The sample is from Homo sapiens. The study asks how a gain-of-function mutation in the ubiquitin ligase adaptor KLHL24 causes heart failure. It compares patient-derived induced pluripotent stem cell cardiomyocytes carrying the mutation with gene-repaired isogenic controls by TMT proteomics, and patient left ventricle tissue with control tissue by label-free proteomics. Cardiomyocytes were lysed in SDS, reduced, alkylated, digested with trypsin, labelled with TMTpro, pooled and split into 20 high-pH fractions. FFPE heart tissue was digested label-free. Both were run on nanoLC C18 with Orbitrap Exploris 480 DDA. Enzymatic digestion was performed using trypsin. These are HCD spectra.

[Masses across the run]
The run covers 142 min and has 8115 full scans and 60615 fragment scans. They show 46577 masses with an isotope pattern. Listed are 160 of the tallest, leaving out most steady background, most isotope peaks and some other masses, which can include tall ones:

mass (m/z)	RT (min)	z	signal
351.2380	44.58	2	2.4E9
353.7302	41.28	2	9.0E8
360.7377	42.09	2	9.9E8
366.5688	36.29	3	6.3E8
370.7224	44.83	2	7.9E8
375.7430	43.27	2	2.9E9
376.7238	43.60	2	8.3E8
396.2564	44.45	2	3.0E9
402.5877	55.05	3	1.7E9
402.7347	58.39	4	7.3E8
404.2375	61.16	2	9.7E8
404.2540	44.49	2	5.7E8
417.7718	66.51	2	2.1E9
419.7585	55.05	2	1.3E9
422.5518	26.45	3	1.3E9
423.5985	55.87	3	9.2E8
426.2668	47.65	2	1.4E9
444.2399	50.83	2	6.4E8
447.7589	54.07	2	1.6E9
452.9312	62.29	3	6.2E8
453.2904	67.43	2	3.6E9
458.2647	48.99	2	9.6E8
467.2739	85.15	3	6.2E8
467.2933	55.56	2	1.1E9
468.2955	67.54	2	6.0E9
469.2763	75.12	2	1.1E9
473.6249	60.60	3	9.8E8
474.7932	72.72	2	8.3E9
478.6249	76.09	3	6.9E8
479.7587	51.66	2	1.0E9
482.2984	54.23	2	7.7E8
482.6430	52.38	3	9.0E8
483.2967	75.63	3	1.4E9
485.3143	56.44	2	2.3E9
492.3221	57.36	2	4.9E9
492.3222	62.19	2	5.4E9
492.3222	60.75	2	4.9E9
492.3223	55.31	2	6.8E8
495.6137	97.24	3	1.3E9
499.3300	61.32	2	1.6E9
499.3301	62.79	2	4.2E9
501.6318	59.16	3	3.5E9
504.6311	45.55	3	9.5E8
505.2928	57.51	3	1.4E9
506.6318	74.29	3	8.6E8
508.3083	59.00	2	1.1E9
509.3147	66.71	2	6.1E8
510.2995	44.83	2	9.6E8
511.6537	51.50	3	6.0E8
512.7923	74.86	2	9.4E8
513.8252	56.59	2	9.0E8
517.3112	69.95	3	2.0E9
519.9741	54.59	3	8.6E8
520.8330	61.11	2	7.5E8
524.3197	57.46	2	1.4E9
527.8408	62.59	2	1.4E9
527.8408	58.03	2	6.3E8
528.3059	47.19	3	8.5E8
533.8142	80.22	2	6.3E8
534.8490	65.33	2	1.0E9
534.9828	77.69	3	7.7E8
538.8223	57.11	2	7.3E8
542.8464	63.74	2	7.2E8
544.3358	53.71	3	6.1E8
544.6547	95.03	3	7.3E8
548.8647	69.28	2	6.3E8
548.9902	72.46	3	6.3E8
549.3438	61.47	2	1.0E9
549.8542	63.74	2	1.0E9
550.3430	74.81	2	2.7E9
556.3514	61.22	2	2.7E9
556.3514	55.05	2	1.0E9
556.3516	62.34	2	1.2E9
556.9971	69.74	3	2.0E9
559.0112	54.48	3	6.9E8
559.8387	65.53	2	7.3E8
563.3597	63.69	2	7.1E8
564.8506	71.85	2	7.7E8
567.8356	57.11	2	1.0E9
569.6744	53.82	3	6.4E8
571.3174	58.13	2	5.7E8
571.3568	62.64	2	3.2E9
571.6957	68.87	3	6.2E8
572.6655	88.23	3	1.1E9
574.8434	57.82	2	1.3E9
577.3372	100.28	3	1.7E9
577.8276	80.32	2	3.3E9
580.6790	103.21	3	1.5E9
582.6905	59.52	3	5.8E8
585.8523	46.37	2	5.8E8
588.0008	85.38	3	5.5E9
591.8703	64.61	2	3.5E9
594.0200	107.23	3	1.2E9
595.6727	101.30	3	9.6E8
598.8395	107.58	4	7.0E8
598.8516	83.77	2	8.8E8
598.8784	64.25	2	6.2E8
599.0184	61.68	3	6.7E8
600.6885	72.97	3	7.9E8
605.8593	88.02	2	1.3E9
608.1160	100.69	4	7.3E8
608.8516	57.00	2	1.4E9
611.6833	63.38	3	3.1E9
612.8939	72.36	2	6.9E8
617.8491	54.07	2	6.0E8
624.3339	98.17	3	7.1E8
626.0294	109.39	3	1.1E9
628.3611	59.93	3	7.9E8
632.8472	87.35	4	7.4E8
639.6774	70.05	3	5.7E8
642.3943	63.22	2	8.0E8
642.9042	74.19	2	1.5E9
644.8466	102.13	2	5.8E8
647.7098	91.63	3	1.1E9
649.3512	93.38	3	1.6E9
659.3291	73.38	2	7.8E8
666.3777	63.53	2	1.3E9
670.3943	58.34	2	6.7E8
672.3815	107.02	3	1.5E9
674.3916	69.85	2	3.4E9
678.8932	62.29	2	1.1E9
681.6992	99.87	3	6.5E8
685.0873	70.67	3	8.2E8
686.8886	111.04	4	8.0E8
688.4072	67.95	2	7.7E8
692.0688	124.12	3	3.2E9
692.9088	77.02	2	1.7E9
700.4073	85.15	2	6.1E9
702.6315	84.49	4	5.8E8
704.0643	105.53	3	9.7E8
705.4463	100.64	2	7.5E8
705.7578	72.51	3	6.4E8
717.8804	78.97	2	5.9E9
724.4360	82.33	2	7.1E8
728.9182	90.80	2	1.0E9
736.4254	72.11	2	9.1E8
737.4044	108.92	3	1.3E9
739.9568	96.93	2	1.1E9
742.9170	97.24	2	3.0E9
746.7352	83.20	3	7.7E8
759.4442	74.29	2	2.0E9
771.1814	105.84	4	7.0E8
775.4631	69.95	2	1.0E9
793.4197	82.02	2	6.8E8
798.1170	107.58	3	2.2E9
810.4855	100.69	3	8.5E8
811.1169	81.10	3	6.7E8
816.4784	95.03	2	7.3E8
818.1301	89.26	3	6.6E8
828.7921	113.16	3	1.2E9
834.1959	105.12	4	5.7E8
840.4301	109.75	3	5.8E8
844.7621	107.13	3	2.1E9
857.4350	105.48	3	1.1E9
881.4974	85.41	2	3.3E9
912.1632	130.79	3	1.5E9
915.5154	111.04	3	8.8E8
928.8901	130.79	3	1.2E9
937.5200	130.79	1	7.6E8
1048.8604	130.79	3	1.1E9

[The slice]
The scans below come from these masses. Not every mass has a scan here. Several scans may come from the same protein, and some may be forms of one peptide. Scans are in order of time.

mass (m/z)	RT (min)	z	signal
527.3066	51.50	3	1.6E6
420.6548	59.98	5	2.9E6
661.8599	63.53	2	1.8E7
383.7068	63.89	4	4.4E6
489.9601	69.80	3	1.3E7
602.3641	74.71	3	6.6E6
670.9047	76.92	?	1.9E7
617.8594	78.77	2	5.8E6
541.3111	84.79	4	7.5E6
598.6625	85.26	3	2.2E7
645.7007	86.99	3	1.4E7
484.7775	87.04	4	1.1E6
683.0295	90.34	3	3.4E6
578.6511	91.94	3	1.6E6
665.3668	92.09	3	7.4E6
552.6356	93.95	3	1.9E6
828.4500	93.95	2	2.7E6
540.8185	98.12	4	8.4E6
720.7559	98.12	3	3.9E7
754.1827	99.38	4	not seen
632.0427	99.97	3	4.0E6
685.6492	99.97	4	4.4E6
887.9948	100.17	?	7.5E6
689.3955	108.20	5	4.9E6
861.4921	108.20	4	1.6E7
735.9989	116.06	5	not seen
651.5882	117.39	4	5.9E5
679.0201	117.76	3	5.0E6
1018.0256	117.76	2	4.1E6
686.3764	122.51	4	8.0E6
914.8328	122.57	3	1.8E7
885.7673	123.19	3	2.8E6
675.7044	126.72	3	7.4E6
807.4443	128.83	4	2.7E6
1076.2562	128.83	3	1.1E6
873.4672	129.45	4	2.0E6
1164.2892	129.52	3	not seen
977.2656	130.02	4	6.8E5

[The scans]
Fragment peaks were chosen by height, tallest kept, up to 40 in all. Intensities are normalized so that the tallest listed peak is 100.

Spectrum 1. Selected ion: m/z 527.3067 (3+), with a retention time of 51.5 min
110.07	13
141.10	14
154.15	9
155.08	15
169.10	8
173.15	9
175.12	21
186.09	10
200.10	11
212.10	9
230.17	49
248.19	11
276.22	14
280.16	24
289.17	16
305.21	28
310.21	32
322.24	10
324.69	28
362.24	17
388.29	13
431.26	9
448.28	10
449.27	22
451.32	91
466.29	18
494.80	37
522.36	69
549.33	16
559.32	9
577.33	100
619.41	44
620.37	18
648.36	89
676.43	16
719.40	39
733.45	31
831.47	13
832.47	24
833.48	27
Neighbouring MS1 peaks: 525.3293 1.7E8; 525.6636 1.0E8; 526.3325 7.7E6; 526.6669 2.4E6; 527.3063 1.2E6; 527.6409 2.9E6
Annotation:
451.32	y1 +K(+304.21)
522.36	y2 +A
619.41	y3 +P
310.21	y3²⁺
676.43	y4 +G
733.45	y5 +G
431.26	y6²⁺ +Q
362.24	b1 +(+304.21)-G
449.27	b2 +S
577.33	b3 +Q
648.36	b4 +A
719.40	b5 +A
559.32	b3-H2O
549.33	a3
620.37	a4
141.10	internal-PA-CO
155.08	internal-GP
169.10	internal-PA
186.09	internal-QG
200.10	internal-QA
212.10	internal-GGP
305.21	intact tag
Matches:
1) (+304.21)-GSQAAQGGPAK(+304.21): 0.99
Source protein: Calcium/calmodulin-dependent protein kinase kinase 1 (CAMKK1, Q8N5S9)

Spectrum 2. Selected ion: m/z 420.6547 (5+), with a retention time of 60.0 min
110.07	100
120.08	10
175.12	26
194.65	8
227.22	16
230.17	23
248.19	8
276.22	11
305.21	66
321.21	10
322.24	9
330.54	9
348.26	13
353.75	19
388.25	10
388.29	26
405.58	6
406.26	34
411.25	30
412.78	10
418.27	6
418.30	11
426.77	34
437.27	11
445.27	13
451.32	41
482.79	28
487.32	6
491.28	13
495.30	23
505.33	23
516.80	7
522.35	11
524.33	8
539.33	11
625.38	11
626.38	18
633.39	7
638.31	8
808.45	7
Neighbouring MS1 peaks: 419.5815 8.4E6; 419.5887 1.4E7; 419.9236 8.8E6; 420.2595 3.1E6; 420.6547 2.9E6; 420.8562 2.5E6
Annotation: none made
Matches: not identified

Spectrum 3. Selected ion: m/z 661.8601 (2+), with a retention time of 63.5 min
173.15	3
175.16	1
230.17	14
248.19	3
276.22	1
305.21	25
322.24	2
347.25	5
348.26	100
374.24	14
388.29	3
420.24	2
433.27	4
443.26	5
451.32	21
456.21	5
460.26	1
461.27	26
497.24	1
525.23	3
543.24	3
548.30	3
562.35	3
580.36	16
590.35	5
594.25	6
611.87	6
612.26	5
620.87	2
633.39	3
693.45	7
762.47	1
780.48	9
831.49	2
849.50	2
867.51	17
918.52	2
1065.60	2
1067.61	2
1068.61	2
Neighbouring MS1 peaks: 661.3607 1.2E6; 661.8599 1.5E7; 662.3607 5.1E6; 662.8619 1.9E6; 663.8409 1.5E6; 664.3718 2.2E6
Annotation:
451.32	y1 +K(+304.21)
780.48	y4 +DTL
867.51	y5 +S
456.21	b4
543.24	b5 +S
762.47	y4-H2O
849.50	y5-H2O
525.23	b5-H2O
305.21	intact tag
Matches:
1) (+42.01)-ADNLSDTLK(+304.21): 0.65
Source protein: Isoform 4 of Rap1 GTPase-GDP dissociation stimulator 1 (RAP1GDS1, P52306-4) (or a close relative), if the peptide is right

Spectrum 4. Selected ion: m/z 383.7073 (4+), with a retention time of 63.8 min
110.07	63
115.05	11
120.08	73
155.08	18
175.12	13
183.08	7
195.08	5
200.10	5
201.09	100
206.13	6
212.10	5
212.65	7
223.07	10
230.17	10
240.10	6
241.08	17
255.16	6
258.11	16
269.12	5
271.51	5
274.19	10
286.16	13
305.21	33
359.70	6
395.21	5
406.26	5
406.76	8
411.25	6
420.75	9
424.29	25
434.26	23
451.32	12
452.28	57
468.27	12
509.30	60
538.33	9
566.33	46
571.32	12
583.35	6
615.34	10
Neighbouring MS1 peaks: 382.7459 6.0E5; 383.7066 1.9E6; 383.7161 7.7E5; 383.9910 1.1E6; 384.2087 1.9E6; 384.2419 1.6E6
Annotation:
175.12	y1 +R
274.19	y2 +V
411.25	y3 +H
206.13	y3²⁺
468.27	y4 +G
615.34	y5 +F
434.26	b1 +(+304.21)-E
571.32	b2 +H
286.16	b2²⁺
359.70	b3²⁺ +F
395.21	b4²⁺ +A
406.26	a1
110.07	imm(H)
120.08	imm(F)
305.21	intact tag
Matches:
1) (+304.21)-EHFAQFGHVR: 0.99
Source protein: SRA stem-loop-interacting RNA-binding protein, mitochondrial (SLIRP, Q9GZT3)

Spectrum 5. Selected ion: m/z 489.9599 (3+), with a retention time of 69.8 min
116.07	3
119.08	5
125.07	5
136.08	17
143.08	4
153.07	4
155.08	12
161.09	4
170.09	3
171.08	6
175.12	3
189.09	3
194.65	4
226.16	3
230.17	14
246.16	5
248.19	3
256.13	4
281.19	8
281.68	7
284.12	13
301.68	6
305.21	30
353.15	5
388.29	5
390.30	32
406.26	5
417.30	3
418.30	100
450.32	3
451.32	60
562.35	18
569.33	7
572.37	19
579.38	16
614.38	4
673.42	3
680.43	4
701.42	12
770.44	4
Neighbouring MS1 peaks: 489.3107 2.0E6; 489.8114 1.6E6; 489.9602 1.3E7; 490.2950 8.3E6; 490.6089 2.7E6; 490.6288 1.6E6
Annotation:
451.32	y1 +K(+304.21)
226.16	y1²⁺
579.38	y2 +Q
680.43	y3 +T
418.30	b1 +(+304.21)-I
572.37	b3 +PG
701.42	b4 +E
562.35	y2-NH3
281.68	y2-NH3²⁺
770.44	b5-H2O
390.30	a1
673.42	a4
155.08	internal-PG
161.09	internal-ST-CO
171.08	internal-ST-H2O
189.09	internal-ST
284.12	internal-PGE
305.21	intact tag
Matches:
1) (+304.21)-IPGESTQK(+304.21): 0.99
Source protein: Omega-amidase NIT2 (NIT2, Q9NQR4)

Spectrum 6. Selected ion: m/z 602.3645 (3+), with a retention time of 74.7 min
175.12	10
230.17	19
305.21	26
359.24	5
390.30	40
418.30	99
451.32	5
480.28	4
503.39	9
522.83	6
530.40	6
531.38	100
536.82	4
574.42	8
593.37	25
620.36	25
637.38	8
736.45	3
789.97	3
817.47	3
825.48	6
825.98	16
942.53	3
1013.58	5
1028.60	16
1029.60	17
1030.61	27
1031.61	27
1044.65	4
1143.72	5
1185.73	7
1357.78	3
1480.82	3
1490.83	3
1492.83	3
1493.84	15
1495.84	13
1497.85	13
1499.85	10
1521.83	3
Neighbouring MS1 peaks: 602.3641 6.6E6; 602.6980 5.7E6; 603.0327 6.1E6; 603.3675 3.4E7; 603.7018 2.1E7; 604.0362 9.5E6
Annotation:
175.12	y1 +R
359.24	y3 +AI
1185.73	y8
593.37	y8²⁺
418.30	b1 +(+304.21)-L
620.36	b3 +SD
390.30	a1
305.21	intact tag
Matches:
1) (+304.21)-LSDPPK(+304.21)AEAIR: 0.90
Source protein: N-lysine methyltransferase SMYD2 (SMYD2, Q9NRG4)

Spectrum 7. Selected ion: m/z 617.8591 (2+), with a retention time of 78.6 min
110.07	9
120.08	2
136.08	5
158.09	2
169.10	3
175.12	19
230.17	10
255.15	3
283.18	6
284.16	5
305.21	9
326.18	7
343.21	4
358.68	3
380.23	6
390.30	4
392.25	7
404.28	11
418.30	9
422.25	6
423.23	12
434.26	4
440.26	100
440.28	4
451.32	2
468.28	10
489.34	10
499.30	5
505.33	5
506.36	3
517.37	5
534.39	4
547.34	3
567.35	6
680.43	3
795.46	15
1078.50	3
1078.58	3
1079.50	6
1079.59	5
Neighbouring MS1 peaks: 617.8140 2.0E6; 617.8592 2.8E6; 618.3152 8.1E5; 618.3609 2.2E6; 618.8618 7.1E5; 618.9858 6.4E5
Annotation:
175.12	y1 +R
343.21	y3 +PA
440.26	y4 +P
468.28	b1 +(+304.21)-Y
567.35	b2 +V
680.43	b3 +L
795.46	b4 +D
158.09	y1-NH3
326.18	y3-NH3
422.25	y4-H2O
423.23	y4-NH3
440.28	a1
169.10	internal-PA
136.08	imm(Y)
305.21	intact tag
Matches:
1) (+304.21)-YVLDPPAR: 0.99
Source protein: Valine--tRNA ligase (VARS1, P26640)

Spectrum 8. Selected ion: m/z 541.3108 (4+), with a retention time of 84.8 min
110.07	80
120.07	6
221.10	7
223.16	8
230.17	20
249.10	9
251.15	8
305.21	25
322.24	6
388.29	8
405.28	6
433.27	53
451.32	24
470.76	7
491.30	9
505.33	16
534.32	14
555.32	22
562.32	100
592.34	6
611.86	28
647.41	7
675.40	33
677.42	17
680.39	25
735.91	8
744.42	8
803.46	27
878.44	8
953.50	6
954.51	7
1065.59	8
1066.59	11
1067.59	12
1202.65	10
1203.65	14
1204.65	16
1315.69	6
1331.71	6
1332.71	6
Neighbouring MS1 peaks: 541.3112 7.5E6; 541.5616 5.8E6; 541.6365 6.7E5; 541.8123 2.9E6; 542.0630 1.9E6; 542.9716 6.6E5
Annotation:
451.32	y1 +K(+304.21)
677.42	y3 +PE
555.32	y6²⁺ +FRE
611.86	y7²⁺ +L
680.39	y8²⁺ +H
744.42	y9²⁺ +Q
433.27	b1 +(+304.21)-Q
562.32	b2 +E
675.40	b3 +I
803.46	b4 +Q
470.76	b5²⁺ +H
735.91	y9-NH3²⁺
405.28	a1
534.32	a2
647.41	a3
223.16	internal-HL-CO
251.15	internal-HL
110.07	imm(H)
305.21	intact tag
Matches:
1) (+304.21)-QEIQHLFREPEK(+304.21): 0.99
Source protein: Dolichyl-diphosphooligosaccharide--protein glycosyltransferase subunit 2 (RPN2, P04844)

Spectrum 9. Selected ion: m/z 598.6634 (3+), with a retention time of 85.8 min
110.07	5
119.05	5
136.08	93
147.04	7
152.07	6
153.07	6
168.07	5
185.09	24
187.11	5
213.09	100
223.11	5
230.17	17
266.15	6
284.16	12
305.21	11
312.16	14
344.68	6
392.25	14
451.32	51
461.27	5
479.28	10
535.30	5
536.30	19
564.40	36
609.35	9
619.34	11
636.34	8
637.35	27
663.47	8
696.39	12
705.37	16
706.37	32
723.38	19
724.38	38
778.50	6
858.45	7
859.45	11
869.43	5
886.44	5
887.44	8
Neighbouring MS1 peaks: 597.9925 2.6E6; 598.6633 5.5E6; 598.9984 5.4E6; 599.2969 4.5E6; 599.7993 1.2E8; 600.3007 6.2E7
Annotation:
451.32	y1 +K(+304.21)
637.35	y10²⁺
392.25	b1 +(+304.21)-S
705.37	b4 +EPS
305.21	intact tag
Matches:
1) (+304.21)-SEPSPPVGGAC(+57.02)K(+304.21): 0.50
Source protein: Prospero homeobox protein 2 (PROX2, Q3B8N5), if the peptide is right

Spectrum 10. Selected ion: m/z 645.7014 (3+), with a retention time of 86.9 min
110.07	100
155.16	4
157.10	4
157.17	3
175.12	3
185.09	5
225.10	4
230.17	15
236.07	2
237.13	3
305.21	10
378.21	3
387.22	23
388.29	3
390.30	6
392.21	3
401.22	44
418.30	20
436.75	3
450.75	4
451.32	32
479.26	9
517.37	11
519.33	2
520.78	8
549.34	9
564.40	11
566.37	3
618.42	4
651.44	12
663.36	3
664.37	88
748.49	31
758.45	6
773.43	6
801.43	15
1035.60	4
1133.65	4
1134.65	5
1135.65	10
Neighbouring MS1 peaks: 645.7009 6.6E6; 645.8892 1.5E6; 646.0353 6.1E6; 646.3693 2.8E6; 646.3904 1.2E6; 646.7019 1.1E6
Annotation:
451.32	y1 +K(+304.21)
564.40	y2 +I
651.44	y3 +S
748.49	y4 +P
1035.60	y7 +GTE
418.30	b1 +(+304.21)-L
549.34	b2 +M
664.37	b3 +D
801.43	b4 +H
401.22	b4²⁺
450.75	b5²⁺ +V
479.26	b6²⁺ +G
392.21	b4-H2O²⁺
520.78	b7-H2O²⁺
390.30	a1
773.43	a4
157.10	internal-VG
185.09	internal-PS
237.13	internal-HV
110.07	imm(H)
305.21	intact tag
Matches:
1) (+304.21)-LMDHVGTEPSIK(+304.21): 0.99
Source protein: Dolichyl-diphosphooligosaccharide--protein glycosyltransferase subunit 2 (RPN2, P04844)

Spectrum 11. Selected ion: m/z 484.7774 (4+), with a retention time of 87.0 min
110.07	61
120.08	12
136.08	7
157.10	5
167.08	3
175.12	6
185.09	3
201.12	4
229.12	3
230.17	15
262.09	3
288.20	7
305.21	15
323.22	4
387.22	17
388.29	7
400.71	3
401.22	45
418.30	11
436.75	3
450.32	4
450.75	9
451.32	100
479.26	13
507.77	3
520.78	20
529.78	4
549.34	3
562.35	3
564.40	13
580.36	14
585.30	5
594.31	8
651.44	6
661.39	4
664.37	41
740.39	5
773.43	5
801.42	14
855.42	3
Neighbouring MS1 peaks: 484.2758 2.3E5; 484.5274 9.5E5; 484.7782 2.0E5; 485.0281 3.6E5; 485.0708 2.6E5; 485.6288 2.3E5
Annotation:
451.32	y1 +K(+304.21)
564.40	y2 +I
651.44	y3 +S
418.30	b1 +(+304.21)-L
549.34	b2 +M
664.37	b3 +D
801.42	b4 +H
401.22	b4²⁺
450.75	b5²⁺ +V
479.26	b6²⁺ +G
529.78	b7²⁺ +T
594.31	b8²⁺ +E
520.78	b7-H2O²⁺
585.30	b8-H2O²⁺
773.43	a4
157.10	internal-VG
167.08	internal-PS-H2O
185.09	internal-PS
201.12	internal-SI
110.07	imm(H)
305.21	intact tag
Matches:
1) (+304.21)-LMDHVGTEPSIK(+304.21) isolated at M+1: 0.99
Source protein: Dolichyl-diphosphooligosaccharide--protein glycosyltransferase subunit 2 (RPN2, P04844)

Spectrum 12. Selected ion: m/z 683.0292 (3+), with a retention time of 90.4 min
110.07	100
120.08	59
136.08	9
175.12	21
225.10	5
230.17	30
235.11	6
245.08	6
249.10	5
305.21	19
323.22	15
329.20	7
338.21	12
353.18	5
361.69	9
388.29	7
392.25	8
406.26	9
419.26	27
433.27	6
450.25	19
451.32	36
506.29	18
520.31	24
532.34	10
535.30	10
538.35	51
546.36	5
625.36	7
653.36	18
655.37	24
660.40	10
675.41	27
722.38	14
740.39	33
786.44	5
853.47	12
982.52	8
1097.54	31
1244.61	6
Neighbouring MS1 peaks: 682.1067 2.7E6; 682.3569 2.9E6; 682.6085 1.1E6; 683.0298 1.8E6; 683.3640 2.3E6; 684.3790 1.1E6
Annotation:
451.32	y1 +K(+304.21)
538.35	y2 +S
675.41	y3 +H
338.21	y3²⁺
392.25	b1 +(+304.21)-S
506.29	b2 +N
653.36	b3 +F
740.39	b4 +S
853.47	b5 +L
982.52	b6 +E
1097.54	b7 +D
1244.61	b8 +F
329.20	y3-H2O²⁺
786.44	y4-NH3
722.38	b4-H2O
625.36	a3
225.10	internal-HS
235.11	internal-FS
245.08	internal-ED
110.07	imm(H)
120.08	imm(F)
305.21	intact tag
Matches:
1) (+304.21)-SNFSLEDFQHSK(+304.21): 0.99
Source protein: 3-keto-steroid reductase/17-beta-hydroxysteroid dehydrogenase 7 (HSD17B7, P56937)

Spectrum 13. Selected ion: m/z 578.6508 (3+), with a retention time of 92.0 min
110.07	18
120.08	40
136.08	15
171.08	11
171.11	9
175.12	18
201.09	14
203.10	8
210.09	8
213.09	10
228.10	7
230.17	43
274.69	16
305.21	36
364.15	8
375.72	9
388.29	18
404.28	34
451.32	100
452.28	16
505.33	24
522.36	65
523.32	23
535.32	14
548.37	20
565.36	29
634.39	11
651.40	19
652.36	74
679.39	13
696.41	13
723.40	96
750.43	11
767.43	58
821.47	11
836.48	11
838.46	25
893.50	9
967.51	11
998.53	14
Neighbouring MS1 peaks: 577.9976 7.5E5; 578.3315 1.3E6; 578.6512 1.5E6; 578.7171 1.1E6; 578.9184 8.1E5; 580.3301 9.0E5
Annotation:
451.32	y1 +K(+304.21)
565.36	y2 +N
696.41	y3 +M
404.28	b1 +(+304.21)-V
505.33	b2 +T
767.43	b4 +FD
838.46	b5 +A
967.51	b6 +E
634.39	b3-H2O
364.15	internal-TFD
120.08	imm(F)
305.21	intact tag
Matches:
1) (+304.21)-VTFDAEAMNK(+304.21): 0.99
Source protein: Telomerase-binding protein EST1A (SMG6, Q86US8)

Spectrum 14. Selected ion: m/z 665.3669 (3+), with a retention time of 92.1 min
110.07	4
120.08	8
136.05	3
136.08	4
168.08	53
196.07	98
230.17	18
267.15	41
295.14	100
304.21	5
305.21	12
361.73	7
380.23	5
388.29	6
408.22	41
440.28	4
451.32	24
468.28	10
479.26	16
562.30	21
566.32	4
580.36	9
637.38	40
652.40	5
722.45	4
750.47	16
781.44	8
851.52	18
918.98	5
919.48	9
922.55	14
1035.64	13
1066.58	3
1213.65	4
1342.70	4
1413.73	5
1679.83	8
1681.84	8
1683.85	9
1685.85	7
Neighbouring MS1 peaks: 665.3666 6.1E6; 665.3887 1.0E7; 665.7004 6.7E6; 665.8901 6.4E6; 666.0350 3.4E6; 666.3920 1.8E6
Annotation: none made
Matches: unknown

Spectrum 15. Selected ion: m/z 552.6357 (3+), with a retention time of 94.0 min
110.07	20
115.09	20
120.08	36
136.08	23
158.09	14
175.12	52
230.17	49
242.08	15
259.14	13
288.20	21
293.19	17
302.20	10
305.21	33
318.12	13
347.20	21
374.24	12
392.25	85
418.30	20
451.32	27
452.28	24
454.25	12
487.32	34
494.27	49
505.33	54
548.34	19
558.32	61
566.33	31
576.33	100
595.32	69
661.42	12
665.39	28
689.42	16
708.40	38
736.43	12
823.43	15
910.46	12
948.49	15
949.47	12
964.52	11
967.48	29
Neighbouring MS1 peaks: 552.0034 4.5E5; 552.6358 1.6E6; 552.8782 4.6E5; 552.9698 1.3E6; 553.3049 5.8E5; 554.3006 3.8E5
Annotation:
175.12	y1 +R
347.20	y3 +AT
494.27	y4 +F
595.32	y5 +T
708.40	y6 +L
823.43	y7 +D
910.46	y8 +S
967.48	y9 +G
392.25	b1 +(+304.21)-S
576.33	b3 +PS
689.42	b4 +L
948.49	b7 +GSD
158.09	y1-NH3
259.14	y2-NH3
949.47	y9-H2O
558.32	b3-H2O
548.34	a3
661.42	a4
120.08	imm(F)
305.21	intact tag
Matches:
1) (+304.21)-SPSLGSDLTFATR: 0.99
Source protein: Beta-2-syntrophin (SNTB2, Q13425)

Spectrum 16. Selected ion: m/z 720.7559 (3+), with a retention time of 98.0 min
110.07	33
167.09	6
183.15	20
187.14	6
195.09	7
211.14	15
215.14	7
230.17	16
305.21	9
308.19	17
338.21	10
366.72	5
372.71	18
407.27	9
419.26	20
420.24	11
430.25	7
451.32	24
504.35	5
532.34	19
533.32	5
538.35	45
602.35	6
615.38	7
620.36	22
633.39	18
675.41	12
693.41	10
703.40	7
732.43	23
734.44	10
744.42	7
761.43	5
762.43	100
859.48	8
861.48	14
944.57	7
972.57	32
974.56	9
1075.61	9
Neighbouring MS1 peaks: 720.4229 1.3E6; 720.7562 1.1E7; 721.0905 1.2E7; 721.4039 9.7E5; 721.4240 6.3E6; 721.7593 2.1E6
Annotation:
451.32	y1 +K(+304.21)
538.35	y2 +S
675.41	y3 +H
338.21	y3²⁺
732.43	y4 +G
366.72	y4²⁺
861.48	y5 +E
974.56	y6 +L
1075.61	y7 +T
419.26	b1 +(+304.21)-N
532.34	b2 +I
633.39	b3 +T
762.43	b4 +E
859.48	b5 +P
972.57	b6 +I
615.38	b3-H2O
744.42	b4-H2O
504.35	a2
734.44	a4
944.57	a6
167.09	internal-GH-CO
183.15	internal-PI-CO
187.14	internal-IT-CO
195.09	internal-GH
211.14	internal-PI
215.14	internal-IT
110.07	imm(H)
305.21	intact tag
Matches:
1) (+304.21)-NITEPIITLEGHSK(+304.21): 0.99
Source protein: Coronin-6 (CORO6, Q6QEF8)

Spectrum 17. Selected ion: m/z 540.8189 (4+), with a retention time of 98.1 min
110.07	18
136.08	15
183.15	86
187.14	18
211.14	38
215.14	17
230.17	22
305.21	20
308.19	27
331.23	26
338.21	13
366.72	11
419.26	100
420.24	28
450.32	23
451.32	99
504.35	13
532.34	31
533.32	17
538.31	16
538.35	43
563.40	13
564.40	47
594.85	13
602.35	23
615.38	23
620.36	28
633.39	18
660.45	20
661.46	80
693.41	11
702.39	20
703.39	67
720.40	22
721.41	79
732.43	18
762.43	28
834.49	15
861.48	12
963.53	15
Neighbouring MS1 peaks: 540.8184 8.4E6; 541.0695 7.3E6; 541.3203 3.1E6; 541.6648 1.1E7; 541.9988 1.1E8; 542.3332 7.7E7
The same neutral mass as scan 16, in a different charge state and at about the same time. Shared peaks include that scan's b3, b4, y1, y2, y3²⁺, y4, y4²⁺ and y5.
Annotation:
451.32	y1 +K(+304.21)
538.35	y2 +S
338.21	y3²⁺ +H
732.43	y4 +G
366.72	y4²⁺
861.48	y5 +E
538.31	y7²⁺ +TL
594.85	y8²⁺ +I
419.26	b1 +(+304.21)-N
532.34	b2 +I
633.39	b3 +T
762.43	b4 +E
615.38	b3-H2O
504.35	a2
110.07	imm(H)
305.21	intact tag
Matches:
1) (+304.21)-NITEPIITLEGHSK(+304.21): 0.99
Source protein: Coronin-6 (CORO6, Q6QEF8)

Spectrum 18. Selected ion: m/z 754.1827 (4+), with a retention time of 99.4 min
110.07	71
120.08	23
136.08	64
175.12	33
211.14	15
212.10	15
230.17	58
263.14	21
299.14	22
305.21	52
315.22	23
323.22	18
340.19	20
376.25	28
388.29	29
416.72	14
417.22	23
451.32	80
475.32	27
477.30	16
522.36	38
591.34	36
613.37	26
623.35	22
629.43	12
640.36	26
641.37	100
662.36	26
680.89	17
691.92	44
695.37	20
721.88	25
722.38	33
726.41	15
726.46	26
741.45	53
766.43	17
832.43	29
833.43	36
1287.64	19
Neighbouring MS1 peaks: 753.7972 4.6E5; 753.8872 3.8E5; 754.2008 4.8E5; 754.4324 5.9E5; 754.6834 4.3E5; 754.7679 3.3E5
Annotation:
451.32	y1 +K(+304.21)
522.36	y2 +A
766.43	y4 +DE
376.25	b1 +(+304.21)-A
591.34	b4 +ASG
691.92	b8²⁺
741.45	b9²⁺ +V
340.19	internal-PLE
629.43	internal-PVK(+304.21)
136.08	imm(Y)
305.21	intact tag
Matches:
1) (+304.21)-AASGYPVK(+304.21)VPLEVQEADEAK(+304.21): 0.90
Source protein: Valine--tRNA ligase (VARS1, P26640)

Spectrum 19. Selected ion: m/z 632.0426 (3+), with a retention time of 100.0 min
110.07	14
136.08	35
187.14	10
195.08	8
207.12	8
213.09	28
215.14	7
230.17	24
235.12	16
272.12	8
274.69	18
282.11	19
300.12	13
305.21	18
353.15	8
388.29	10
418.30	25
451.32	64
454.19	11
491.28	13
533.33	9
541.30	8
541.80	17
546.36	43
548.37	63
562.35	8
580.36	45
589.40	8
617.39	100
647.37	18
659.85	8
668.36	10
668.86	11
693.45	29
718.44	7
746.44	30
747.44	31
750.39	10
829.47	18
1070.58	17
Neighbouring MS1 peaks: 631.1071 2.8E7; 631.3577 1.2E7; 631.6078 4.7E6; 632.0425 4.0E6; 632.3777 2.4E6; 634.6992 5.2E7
Annotation:
451.32	y1 +K(+304.21)
580.36	y2 +E
693.45	y3 +L
533.33	y7²⁺
418.30	b1 +(+304.21)-L
546.36	b2 +Q
617.39	b3 +A
829.47	b5 +PD
562.35	y2-H2O
1070.58	b8-H2O
589.40	a3
187.14	internal-TL-CO
213.09	internal-PD
215.14	internal-TL
282.11	internal-PDS-H2O
300.12	internal-PDS
305.21	intact tag
Matches:
1) (+304.21)-LQAPDSATLLEK(+304.21): 0.99
Source protein: PHD finger protein 23 (PHF23, Q9BUL5)

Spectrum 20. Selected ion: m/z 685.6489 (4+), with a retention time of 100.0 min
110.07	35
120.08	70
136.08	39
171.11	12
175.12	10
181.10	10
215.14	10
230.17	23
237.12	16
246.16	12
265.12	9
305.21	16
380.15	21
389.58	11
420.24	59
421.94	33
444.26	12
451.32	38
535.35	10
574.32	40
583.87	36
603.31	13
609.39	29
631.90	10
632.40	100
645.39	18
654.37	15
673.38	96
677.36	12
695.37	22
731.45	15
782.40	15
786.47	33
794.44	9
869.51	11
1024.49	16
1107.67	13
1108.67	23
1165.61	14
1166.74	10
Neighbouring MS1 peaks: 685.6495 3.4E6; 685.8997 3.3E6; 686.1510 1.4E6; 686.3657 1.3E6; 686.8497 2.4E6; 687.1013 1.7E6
Annotation:
451.32	y1 +K(+304.21)
535.35	y4²⁺ +GEK(+304.21)
1166.74	y5 +P
583.87	y5²⁺
389.58	y5³⁺
632.40	y6²⁺ +P
421.94	y6³⁺
731.45	y8²⁺ +PT
420.24	b1 +(+304.21)-D
574.32	b3 +PG
673.38	b4 +V
786.47	b5 +I
1165.61	b8 +TYD
869.51	b6-H2O
645.39	a4
215.14	internal-IT
237.12	internal-TY-CO
265.12	internal-TY
380.15	internal-TYD
136.08	imm(Y)
305.21	intact tag
Matches:
1) (+304.21)-DPGVITYDLPTPPGEK(+304.21)K(+304.21): 0.99
Source protein: Valine--tRNA ligase (VARS1, P26640)

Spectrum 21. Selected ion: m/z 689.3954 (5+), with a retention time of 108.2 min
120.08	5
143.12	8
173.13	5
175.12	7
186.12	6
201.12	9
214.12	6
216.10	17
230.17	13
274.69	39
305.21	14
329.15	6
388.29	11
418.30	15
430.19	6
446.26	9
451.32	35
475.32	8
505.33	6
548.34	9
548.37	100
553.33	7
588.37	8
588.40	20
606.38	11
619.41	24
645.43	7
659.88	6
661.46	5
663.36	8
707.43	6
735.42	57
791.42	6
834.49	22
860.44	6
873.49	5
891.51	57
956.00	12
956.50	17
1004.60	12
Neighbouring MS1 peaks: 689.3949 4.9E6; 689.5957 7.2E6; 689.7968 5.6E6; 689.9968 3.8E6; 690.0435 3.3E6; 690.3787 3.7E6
Annotation:
451.32	y1 +K(+304.21)
548.37	y2 +P
274.69	y2²⁺
619.41	y3 +A
418.30	b1 +(+304.21)-I
505.33	b2 +S
606.38	b3 +T
735.42	b4 +E
834.49	b5 +V
891.51	b6 +G
1004.60	b7 +I
588.37	b3-H2O
873.49	b6-H2O
707.43	a4
173.13	internal-LS-CO
186.12	internal-NV-CO
201.12	internal-LS
214.12	internal-NV
216.10	internal-TN
329.15	internal-NVD
430.19	internal-TNVD
548.34	internal-DK(+304.21)
663.36	internal-DK(+304.21)D
791.42	internal-DK(+304.21)DQ
305.21	intact tag
Matches:
1) (+304.21)-ISTEVGITNVDLSTVDK(+304.21)DQSIAPK(+304.21): 0.90
Source protein: Dolichyl-diphosphooligosaccharide--protein glycosyltransferase subunit 2 (RPN2, P04844)

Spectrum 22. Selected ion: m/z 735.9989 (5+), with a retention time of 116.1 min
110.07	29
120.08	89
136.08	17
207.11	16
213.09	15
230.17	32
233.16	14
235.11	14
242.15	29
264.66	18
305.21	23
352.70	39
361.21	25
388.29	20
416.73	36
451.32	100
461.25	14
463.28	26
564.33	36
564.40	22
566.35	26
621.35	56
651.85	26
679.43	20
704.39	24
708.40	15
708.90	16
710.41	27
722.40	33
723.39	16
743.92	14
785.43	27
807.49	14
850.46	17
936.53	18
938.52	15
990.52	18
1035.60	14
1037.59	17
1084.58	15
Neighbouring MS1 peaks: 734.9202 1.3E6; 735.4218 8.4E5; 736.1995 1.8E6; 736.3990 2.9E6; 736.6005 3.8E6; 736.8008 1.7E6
Annotation:
451.32	y1 +K(+304.21)
463.28	b2 +(+304.21)-SA
990.52	b8
708.40	b18³⁺
110.07	imm(H)
305.21	intact tag
Matches:
1) (+304.21)-SAVDQAGGAQIVIDHLRSLC(+57.02)SITDPANEK(+304.21) isolated at M+2: 0.55
Source protein: Isoform 4 of Rap1 GTPase-GDP dissociation stimulator 1 (RAP1GDS1, P52306-4) (or a close relative), if the peptide is right

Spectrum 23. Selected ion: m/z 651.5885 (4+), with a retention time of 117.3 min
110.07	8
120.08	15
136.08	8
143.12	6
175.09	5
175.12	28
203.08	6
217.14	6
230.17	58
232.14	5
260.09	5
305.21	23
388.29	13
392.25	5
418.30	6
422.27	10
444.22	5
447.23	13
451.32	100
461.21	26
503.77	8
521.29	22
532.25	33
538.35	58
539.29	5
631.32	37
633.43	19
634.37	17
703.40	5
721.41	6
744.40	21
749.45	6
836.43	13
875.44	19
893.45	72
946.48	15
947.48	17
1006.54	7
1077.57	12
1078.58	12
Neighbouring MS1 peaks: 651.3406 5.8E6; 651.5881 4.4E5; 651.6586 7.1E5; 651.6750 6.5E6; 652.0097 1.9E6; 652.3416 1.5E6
Annotation:
175.12	y1 +R
232.14	y2 +G
444.22	y4 +PD
418.30	b1 +(+304.21)-I
749.45	b4 +PAY
461.21	y9-H2O²⁺
120.08	imm(F)
136.08	imm(Y)
305.21	intact tag
Matches:
1) (+304.21)-IPAYFVTVSDPAVPPGEDPDGR: 0.60
Source protein: Valine--tRNA ligase (VARS1, P26640), if the peptide is right
Probable second peptide in the scan: (+304.21)-SELSDGIAMLVAGNDR/3 at m/z 651.34, with b2 521.29, y5 532.25, y6 631.32, b3 634.37, b4 721.41, y7 744.40, b5 836.43, y8 875.44, b6 893.45, y9 946.48, b7 1006.54, b8 1077.57

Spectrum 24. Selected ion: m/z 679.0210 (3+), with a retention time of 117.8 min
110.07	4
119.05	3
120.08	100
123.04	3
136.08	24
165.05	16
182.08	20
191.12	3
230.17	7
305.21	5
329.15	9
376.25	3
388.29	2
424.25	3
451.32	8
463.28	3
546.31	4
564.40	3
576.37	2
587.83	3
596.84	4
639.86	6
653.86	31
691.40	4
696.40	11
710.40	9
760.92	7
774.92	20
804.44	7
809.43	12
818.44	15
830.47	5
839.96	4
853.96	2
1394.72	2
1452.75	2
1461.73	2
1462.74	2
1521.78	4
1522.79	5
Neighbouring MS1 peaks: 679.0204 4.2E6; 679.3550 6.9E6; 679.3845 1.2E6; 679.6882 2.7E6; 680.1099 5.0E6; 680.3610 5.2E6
Annotation:
182.08	y1 +Y
329.15	y2 +F
376.25	b1 +(+304.21)-A
463.28	b2 +S
576.37	b3 +L
691.40	b4 +D
424.25	b5²⁺ +R
546.31	b7²⁺ +PF
596.84	b8²⁺ +T
653.86	b9²⁺ +N
710.40	b10²⁺ +L
774.92	b11²⁺ +E
818.44	b12²⁺ +S
853.96	b13²⁺ +A
830.47	b5-NH3
587.83	b8-H2O²⁺
809.43	b12-H2O²⁺
120.08	imm(F)
136.08	imm(Y)
305.21	intact tag
Matches:
1) (+304.21)-ASLDRPFTNLESAFY: 0.99
Source protein: Dolichyl-diphosphooligosaccharide--protein glycosyltransferase subunit 2 (RPN2, P04844)

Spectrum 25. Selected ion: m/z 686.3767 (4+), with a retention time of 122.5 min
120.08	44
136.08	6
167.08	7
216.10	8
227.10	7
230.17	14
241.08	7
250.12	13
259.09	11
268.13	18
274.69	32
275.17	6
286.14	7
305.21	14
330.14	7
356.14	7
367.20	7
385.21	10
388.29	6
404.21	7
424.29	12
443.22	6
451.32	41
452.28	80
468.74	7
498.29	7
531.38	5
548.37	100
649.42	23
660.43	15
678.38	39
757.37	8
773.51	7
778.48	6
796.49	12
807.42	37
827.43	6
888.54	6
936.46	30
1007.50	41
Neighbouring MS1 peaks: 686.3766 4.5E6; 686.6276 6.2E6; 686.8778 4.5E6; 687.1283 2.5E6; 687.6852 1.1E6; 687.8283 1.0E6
Annotation:
451.32	y1 +K(+304.21)
548.37	y2 +P
274.69	y2²⁺
649.42	y3 +T
796.49	y4 +F
452.28	b1 +(+304.21)-F
678.38	b3 +PE
807.42	b4 +E
936.46	b5 +E
1007.50	b6 +A
778.48	y4-H2O
424.29	a1
216.10	internal-SQ
227.10	internal-PE
241.08	internal-EE-H2O
259.09	internal-EE
268.13	internal-PST-H2O
286.14	internal-PST
330.14	internal-SQN
356.14	internal-PEE
385.21	internal-PSTV
443.22	internal-LSQN
498.29	internal-PSTVL
120.08	imm(F)
305.21	intact tag
Matches:
1) (+304.21)-FPEEEAPSTVLSQNLFTPK(+304.21): 0.99
Source protein: Dolichyl-diphosphooligosaccharide--protein glycosyltransferase subunit 2 (RPN2, P04844)

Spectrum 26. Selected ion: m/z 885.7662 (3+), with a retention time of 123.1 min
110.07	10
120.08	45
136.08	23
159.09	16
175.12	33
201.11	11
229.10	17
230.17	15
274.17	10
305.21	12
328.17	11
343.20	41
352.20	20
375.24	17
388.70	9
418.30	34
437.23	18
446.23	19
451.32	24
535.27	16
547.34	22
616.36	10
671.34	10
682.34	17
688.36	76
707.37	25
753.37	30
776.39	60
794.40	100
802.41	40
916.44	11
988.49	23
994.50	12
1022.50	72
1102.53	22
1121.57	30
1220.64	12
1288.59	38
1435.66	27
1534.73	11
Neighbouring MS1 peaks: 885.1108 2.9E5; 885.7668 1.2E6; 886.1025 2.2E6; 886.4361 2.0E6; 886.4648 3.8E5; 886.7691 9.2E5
Annotation:
175.12	y1 +R
375.24	y3 +TV
688.36	y6 +PSE
802.41	y7 +N
988.49	y8 +W
1102.53	y9 +N
1288.59	y11 +GE
1435.66	y12 +F
1534.73	y13 +V
418.30	b1 +(+304.21)-L
547.34	b2 +E
707.37	b3 +C(+57.02)
794.40	b4 +S
1022.50	b6 +PM
1121.57	b7 +V
1220.64	b8 +V
671.34	y6-NH3
776.39	b4-H2O
994.50	a6
201.11	internal-PM-CO
229.10	internal-PM
328.17	internal-PMV
120.08	imm(F)
159.09	imm(W)
305.21	intact tag
Matches:
1) (+304.21)-LEC(+57.02)SPMVVFGENWNPSETVR: 0.99
Source protein: N-lysine methyltransferase SMYD2 (SMYD2, Q9NRG4)

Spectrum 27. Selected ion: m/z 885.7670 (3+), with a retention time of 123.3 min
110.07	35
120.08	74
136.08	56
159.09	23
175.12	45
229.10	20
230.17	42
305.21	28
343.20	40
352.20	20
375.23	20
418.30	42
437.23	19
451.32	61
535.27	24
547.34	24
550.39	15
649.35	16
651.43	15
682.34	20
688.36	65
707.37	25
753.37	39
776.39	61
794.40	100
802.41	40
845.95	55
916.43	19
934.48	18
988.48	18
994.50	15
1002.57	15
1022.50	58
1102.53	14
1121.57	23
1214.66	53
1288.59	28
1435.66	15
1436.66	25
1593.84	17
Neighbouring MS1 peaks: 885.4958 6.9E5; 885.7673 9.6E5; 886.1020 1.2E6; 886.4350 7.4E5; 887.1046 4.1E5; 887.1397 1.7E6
The same precursor as scan 26 and at about the same time. The peaks in common include that scan's y1, y3, y6, y7, y8, y9, y11 and y12.
Annotation:
175.12	y1 +R
375.23	y3 +TV
688.36	y6 +PSE
802.41	y7 +N
988.48	y8 +W
1102.53	y9 +N
1288.59	y11 +GE
1435.66	y12 +F
418.30	b1 +(+304.21)-L
547.34	b2 +E
707.37	b3 +C(+57.02)
794.40	b4 +S
1022.50	b6 +PM
1121.57	b7 +V
776.39	b4-H2O
994.50	a6
229.10	internal-PM
120.08	imm(F)
159.09	imm(W)
305.21	intact tag
1436.66	y12 isotope
Matches:
1) (+304.21)-LEC(+57.02)SPMVVFGENWNPSETVR: 0.99
Source protein: N-lysine methyltransferase SMYD2 (SMYD2, Q9NRG4)

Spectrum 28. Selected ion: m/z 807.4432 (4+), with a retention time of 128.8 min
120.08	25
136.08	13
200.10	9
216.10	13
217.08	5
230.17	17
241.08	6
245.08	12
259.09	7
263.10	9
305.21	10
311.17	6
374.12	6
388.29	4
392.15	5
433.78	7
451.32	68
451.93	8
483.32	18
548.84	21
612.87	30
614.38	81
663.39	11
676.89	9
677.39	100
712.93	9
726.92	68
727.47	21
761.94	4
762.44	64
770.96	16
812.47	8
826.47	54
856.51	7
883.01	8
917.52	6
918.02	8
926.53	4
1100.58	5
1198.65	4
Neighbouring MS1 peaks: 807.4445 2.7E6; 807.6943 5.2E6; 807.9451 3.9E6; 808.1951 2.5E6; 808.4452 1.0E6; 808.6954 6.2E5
Annotation:
451.32	y1 +K(+304.21)
614.38	y2 +Y
727.47	y3 +L
856.51	y4 +E
1100.58	y6 +DE
433.78	b2²⁺ +(+304.21)-K(+304.21)E
483.32	b3²⁺ +V
548.84	b4²⁺ +M
612.87	b5²⁺ +Q
677.39	b6²⁺ +E
726.92	b7²⁺ +V
762.44	b8²⁺ +A
826.47	b9²⁺ +Q
883.01	b10²⁺ +L
926.53	b11²⁺ +S
917.52	b11-H2O²⁺
918.02	b11-NH3²⁺
200.10	internal-AQ
216.10	internal-SQ
217.08	internal-DE-CO
241.08	internal-EE-H2O
245.08	internal-DE
259.09	internal-EE
263.10	internal-FD
374.12	internal-DEE
392.15	internal-FDE
120.08	imm(F)
136.08	imm(Y)
305.21	intact tag
Matches:
1) (+304.21)-K(+304.21)EVMQEVAQLSQFDEELYK(+304.21): 0.99
Source protein: Serine--tRNA ligase, cytoplasmic (SARS1, P49591)

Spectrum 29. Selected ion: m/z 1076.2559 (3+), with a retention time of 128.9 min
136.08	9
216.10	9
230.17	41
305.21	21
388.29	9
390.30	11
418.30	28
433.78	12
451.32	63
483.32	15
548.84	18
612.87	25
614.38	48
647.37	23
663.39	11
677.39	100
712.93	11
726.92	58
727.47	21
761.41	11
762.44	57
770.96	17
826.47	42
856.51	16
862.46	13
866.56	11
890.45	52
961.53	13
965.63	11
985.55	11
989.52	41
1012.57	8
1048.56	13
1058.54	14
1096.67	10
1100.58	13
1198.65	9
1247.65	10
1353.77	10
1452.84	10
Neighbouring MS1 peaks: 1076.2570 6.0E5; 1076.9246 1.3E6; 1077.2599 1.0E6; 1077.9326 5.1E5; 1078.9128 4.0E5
Same neutral mass as scan 28, at another charge and at about the same time. Recurring here: that scan's b7²⁺, b8²⁺, b9²⁺, y1, y2, y3, y4 and y6.
Annotation:
451.32	y1 +K(+304.21)
614.38	y2 +Y
727.47	y3 +L
856.51	y4 +E
985.55	y5 +E
1100.58	y6 +D
1247.65	y7 +F
866.56	b2 +(+304.21)-K(+304.21)E
433.78	b2²⁺
965.63	b3 +V
483.32	b3²⁺
1096.67	b4 +M
548.84	b4²⁺
612.87	b5²⁺ +Q
1353.77	b6 +E
677.39	b6²⁺
1452.84	b7 +V
726.92	b7²⁺
762.44	b8²⁺ +A
826.47	b9²⁺ +Q
216.10	internal-SQ
136.08	imm(Y)
305.21	intact tag
Matches:
1) (+304.21)-K(+304.21)EVMQEVAQLSQFDEELYK(+304.21): 0.99
Source protein: Serine--tRNA ligase, cytoplasmic (SARS1, P49591)

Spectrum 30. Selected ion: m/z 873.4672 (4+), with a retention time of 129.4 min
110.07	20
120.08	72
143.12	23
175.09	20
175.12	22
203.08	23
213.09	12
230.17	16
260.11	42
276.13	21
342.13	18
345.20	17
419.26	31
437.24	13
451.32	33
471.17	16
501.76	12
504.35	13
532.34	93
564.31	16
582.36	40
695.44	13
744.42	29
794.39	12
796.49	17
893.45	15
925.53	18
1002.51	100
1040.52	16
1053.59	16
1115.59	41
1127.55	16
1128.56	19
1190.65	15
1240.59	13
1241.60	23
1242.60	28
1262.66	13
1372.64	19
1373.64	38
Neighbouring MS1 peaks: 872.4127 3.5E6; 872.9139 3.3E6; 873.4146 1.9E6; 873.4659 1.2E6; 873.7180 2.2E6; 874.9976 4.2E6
Annotation:
451.32	y1 +K(+304.21)
582.36	y2 +M
695.44	y3 +I
796.49	y4 +T
925.53	y5 +E
1053.59	y6 +Q
1190.65	y7 +H
419.26	b1 +(+304.21)-N
532.34	b2 +L
744.42	b4 +PD
1002.51	b6 +EE
1115.59	b7 +I
1262.66	b8 +F
504.35	a2
213.09	internal-PD
276.13	internal-FQ
342.13	internal-PDE
471.17	internal-PDEE
110.07	imm(H)
120.08	imm(F)
Matches:
1) (+304.21)-NLPDEEIFQQLNQLNSLHQETIMK(+304.21): 0.99
Source protein: COMM domain-containing protein 8 (COMMD8, Q9NX08)

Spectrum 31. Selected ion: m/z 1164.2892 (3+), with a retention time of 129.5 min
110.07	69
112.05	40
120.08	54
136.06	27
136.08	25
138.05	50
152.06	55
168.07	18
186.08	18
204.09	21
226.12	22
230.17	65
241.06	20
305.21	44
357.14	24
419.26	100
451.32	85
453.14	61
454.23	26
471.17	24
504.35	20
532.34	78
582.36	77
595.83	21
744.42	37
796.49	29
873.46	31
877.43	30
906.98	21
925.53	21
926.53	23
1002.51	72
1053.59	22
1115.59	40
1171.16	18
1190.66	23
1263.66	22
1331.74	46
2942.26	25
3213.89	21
The same neutral mass as scan 30, at another charge and at about the same time. Shared peaks include that scan's b6, b7, y1, y2, y4, y5, y6 and y7.
Annotation:
451.32	y1 +K(+304.21)
582.36	y2 +M
796.49	y4 +TI
925.53	y5 +E
1053.59	y6 +Q
1190.66	y7 +H
595.83	y7²⁺
419.26	b1 +(+304.21)-N
532.34	b2 +L
744.42	b4 +PD
873.46	b5 +E
1002.51	b6 +E
1115.59	b7 +I
504.35	a2
471.17	internal-PDEE
110.07	imm(H)
120.08	imm(F)
305.21	intact tag
926.53	y5 isotope
Matches:
1) (+304.21)-NLPDEEIFQQLNQLNSLHQETIMK(+304.21): 0.99
Source protein: COMM domain-containing protein 8 (COMMD8, Q9NX08)

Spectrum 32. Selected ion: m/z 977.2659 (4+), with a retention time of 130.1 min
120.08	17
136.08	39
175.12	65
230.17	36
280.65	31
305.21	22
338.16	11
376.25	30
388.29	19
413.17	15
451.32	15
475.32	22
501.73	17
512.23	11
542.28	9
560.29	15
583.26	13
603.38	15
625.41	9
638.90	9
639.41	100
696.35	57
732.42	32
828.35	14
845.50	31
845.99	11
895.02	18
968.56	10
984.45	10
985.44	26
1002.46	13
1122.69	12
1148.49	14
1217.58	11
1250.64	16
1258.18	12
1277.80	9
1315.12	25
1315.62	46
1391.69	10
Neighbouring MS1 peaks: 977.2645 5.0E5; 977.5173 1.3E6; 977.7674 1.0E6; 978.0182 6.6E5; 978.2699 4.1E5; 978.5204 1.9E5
Annotation:
175.12	y1 +R
560.29	y4 +RND
280.65	y4²⁺
338.16	y5²⁺ +D
1002.46	y8 +PTE
501.73	y8²⁺
583.26	y9²⁺ +Y
1391.69	y11 +LL
696.35	y11²⁺
1315.12	y22²⁺
376.25	b1 +(+304.21)-A
475.32	b2 +V
603.38	b3 +Q
732.42	b4 +E
845.50	b5 +I
1277.80	b6 +K(+304.21)
639.41	b6²⁺
895.02	b11²⁺
968.56	b12²⁺ +F
1258.18	b17²⁺
542.28	y4-H2O
984.45	y8-H2O
985.44	y8-NH3
1148.49	y9-NH3
413.17	internal-PGEE
512.23	internal-PGEEV
120.08	imm(F)
136.08	imm(Y)
305.21	intact tag
1315.62	y22²⁺ isotope
Matches:
1) (+304.21)-AVQEIK(+304.21)PGEEVFTSYIDLLYPTEDRNDR: 0.99
Source protein: N-lysine methyltransferase SMYD2 (SMYD2, Q9NRG4)

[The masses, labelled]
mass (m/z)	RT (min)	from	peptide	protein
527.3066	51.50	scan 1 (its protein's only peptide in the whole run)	(+304.21)-GSQAAQGGPAK(+304.21)	CAMKK1 (rests on one peptide)
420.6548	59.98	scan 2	unassigned	-
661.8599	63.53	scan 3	(+42.01)-ADNLSDTLK(+304.21) (uncertain)	RAP1GDS1 (or a close relative), if the peptide is right
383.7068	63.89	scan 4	(+304.21)-EHFAQFGHVR	SLIRP
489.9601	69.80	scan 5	(+304.21)-IPGESTQK(+304.21)	NIT2
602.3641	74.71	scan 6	(+304.21)-LSDPPK(+304.21)AEAIR	SMYD2
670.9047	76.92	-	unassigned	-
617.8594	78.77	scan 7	(+304.21)-YVLDPPAR	VARS1
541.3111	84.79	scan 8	(+304.21)-QEIQHLFREPEK(+304.21)	RPN2
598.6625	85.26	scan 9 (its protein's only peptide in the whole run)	(+304.21)-SEPSPPVGGAC(+57.02)K(+304.21) (only a guess)	PROX2, if the peptide is right (rests on one peptide)
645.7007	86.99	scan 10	(+304.21)-LMDHVGTEPSIK(+304.21)	RPN2
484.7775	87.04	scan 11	(+304.21)-LMDHVGTEPSIK(+304.21) isolated at M+1	RPN2
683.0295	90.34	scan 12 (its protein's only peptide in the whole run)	(+304.21)-SNFSLEDFQHSK(+304.21)	HSD17B7 (rests on one peptide)
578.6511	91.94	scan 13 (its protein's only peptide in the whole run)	(+304.21)-VTFDAEAMNK(+304.21)	SMG6 (rests on one peptide)
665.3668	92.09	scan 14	unassigned	-
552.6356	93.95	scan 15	(+304.21)-SPSLGSDLTFATR	SNTB2
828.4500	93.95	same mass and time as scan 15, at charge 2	(+304.21)-SPSLGSDLTFATR	SNTB2
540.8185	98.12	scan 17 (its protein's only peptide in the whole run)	(+304.21)-NITEPIITLEGHSK(+304.21)	CORO6 (rests on one peptide)
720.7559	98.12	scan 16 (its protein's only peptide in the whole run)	(+304.21)-NITEPIITLEGHSK(+304.21)	CORO6 (rests on one peptide)
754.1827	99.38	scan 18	(+304.21)-AASGYPVK(+304.21)VPLEVQEADEAK(+304.21)	VARS1
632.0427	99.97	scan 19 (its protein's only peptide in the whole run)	(+304.21)-LQAPDSATLLEK(+304.21)	PHF23 (rests on one peptide)
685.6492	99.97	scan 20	(+304.21)-DPGVITYDLPTPPGEK(+304.21)K(+304.21)	VARS1
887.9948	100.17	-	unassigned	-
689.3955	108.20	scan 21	(+304.21)-ISTEVGITNVDLSTVDK(+304.21)DQSIAPK(+304.21)	RPN2
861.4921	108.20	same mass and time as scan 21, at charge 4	(+304.21)-ISTEVGITNVDLSTVDK(+304.21)DQSIAPK(+304.21)	RPN2
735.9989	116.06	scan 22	(+304.21)-SAVDQAGGAQIVIDHLRSLC(+57.02)SITDPANEK(+304.21) isolated at M+2 (uncertain)	RAP1GDS1 (or a close relative), if the peptide is right
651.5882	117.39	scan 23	(+304.21)-IPAYFVTVSDPAVPPGEDPDGR (uncertain)	VARS1, if the peptide is right
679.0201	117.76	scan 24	(+304.21)-ASLDRPFTNLESAFY	RPN2
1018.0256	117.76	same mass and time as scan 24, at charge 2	(+304.21)-ASLDRPFTNLESAFY	RPN2
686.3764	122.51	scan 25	(+304.21)-FPEEEAPSTVLSQNLFTPK(+304.21)	RPN2
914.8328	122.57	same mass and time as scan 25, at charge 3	(+304.21)-FPEEEAPSTVLSQNLFTPK(+304.21)	RPN2
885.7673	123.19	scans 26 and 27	(+304.21)-LEC(+57.02)SPMVVFGENWNPSETVR	SMYD2
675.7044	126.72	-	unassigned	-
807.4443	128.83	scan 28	(+304.21)-K(+304.21)EVMQEVAQLSQFDEELYK(+304.21)	SARS1
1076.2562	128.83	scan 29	(+304.21)-K(+304.21)EVMQEVAQLSQFDEELYK(+304.21)	SARS1
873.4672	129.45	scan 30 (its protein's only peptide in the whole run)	(+304.21)-NLPDEEIFQQLNQLNSLHQETIMK(+304.21)	COMMD8 (rests on one peptide)
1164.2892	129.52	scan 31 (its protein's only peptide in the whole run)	(+304.21)-NLPDEEIFQQLNQLNSLHQETIMK(+304.21)	COMMD8 (rests on one peptide)
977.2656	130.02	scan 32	(+304.21)-AVQEIK(+304.21)PGEEVFTSYIDLLYPTEDRNDR	SMYD2

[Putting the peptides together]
- Scans 6, 26, 27 and 32: 3 peptides of N-lysine methyltransferase SMYD2 (SMYD2, Q9NRG4). These scans cover residues 88-107, 226-253 and 282-292 of its 433 residues.
- Scans 7, 18 and 20: 3 peptides of Valine--tRNA ligase (VARS1, P26640). These scans cover residues 174-181, 274-290 and 1223-1242 of its 1264 residues. Scan 23 may belong here too.
- Scans 8, 10, 11, 21, 24 and 25: 5 peptides of Dolichyl-diphosphooligosaccharide--protein glycosyltransferase subunit 2 (RPN2, P04844). These scans cover residues 39-53, 218-229, 369-392 and 505-535 of its 631 residues.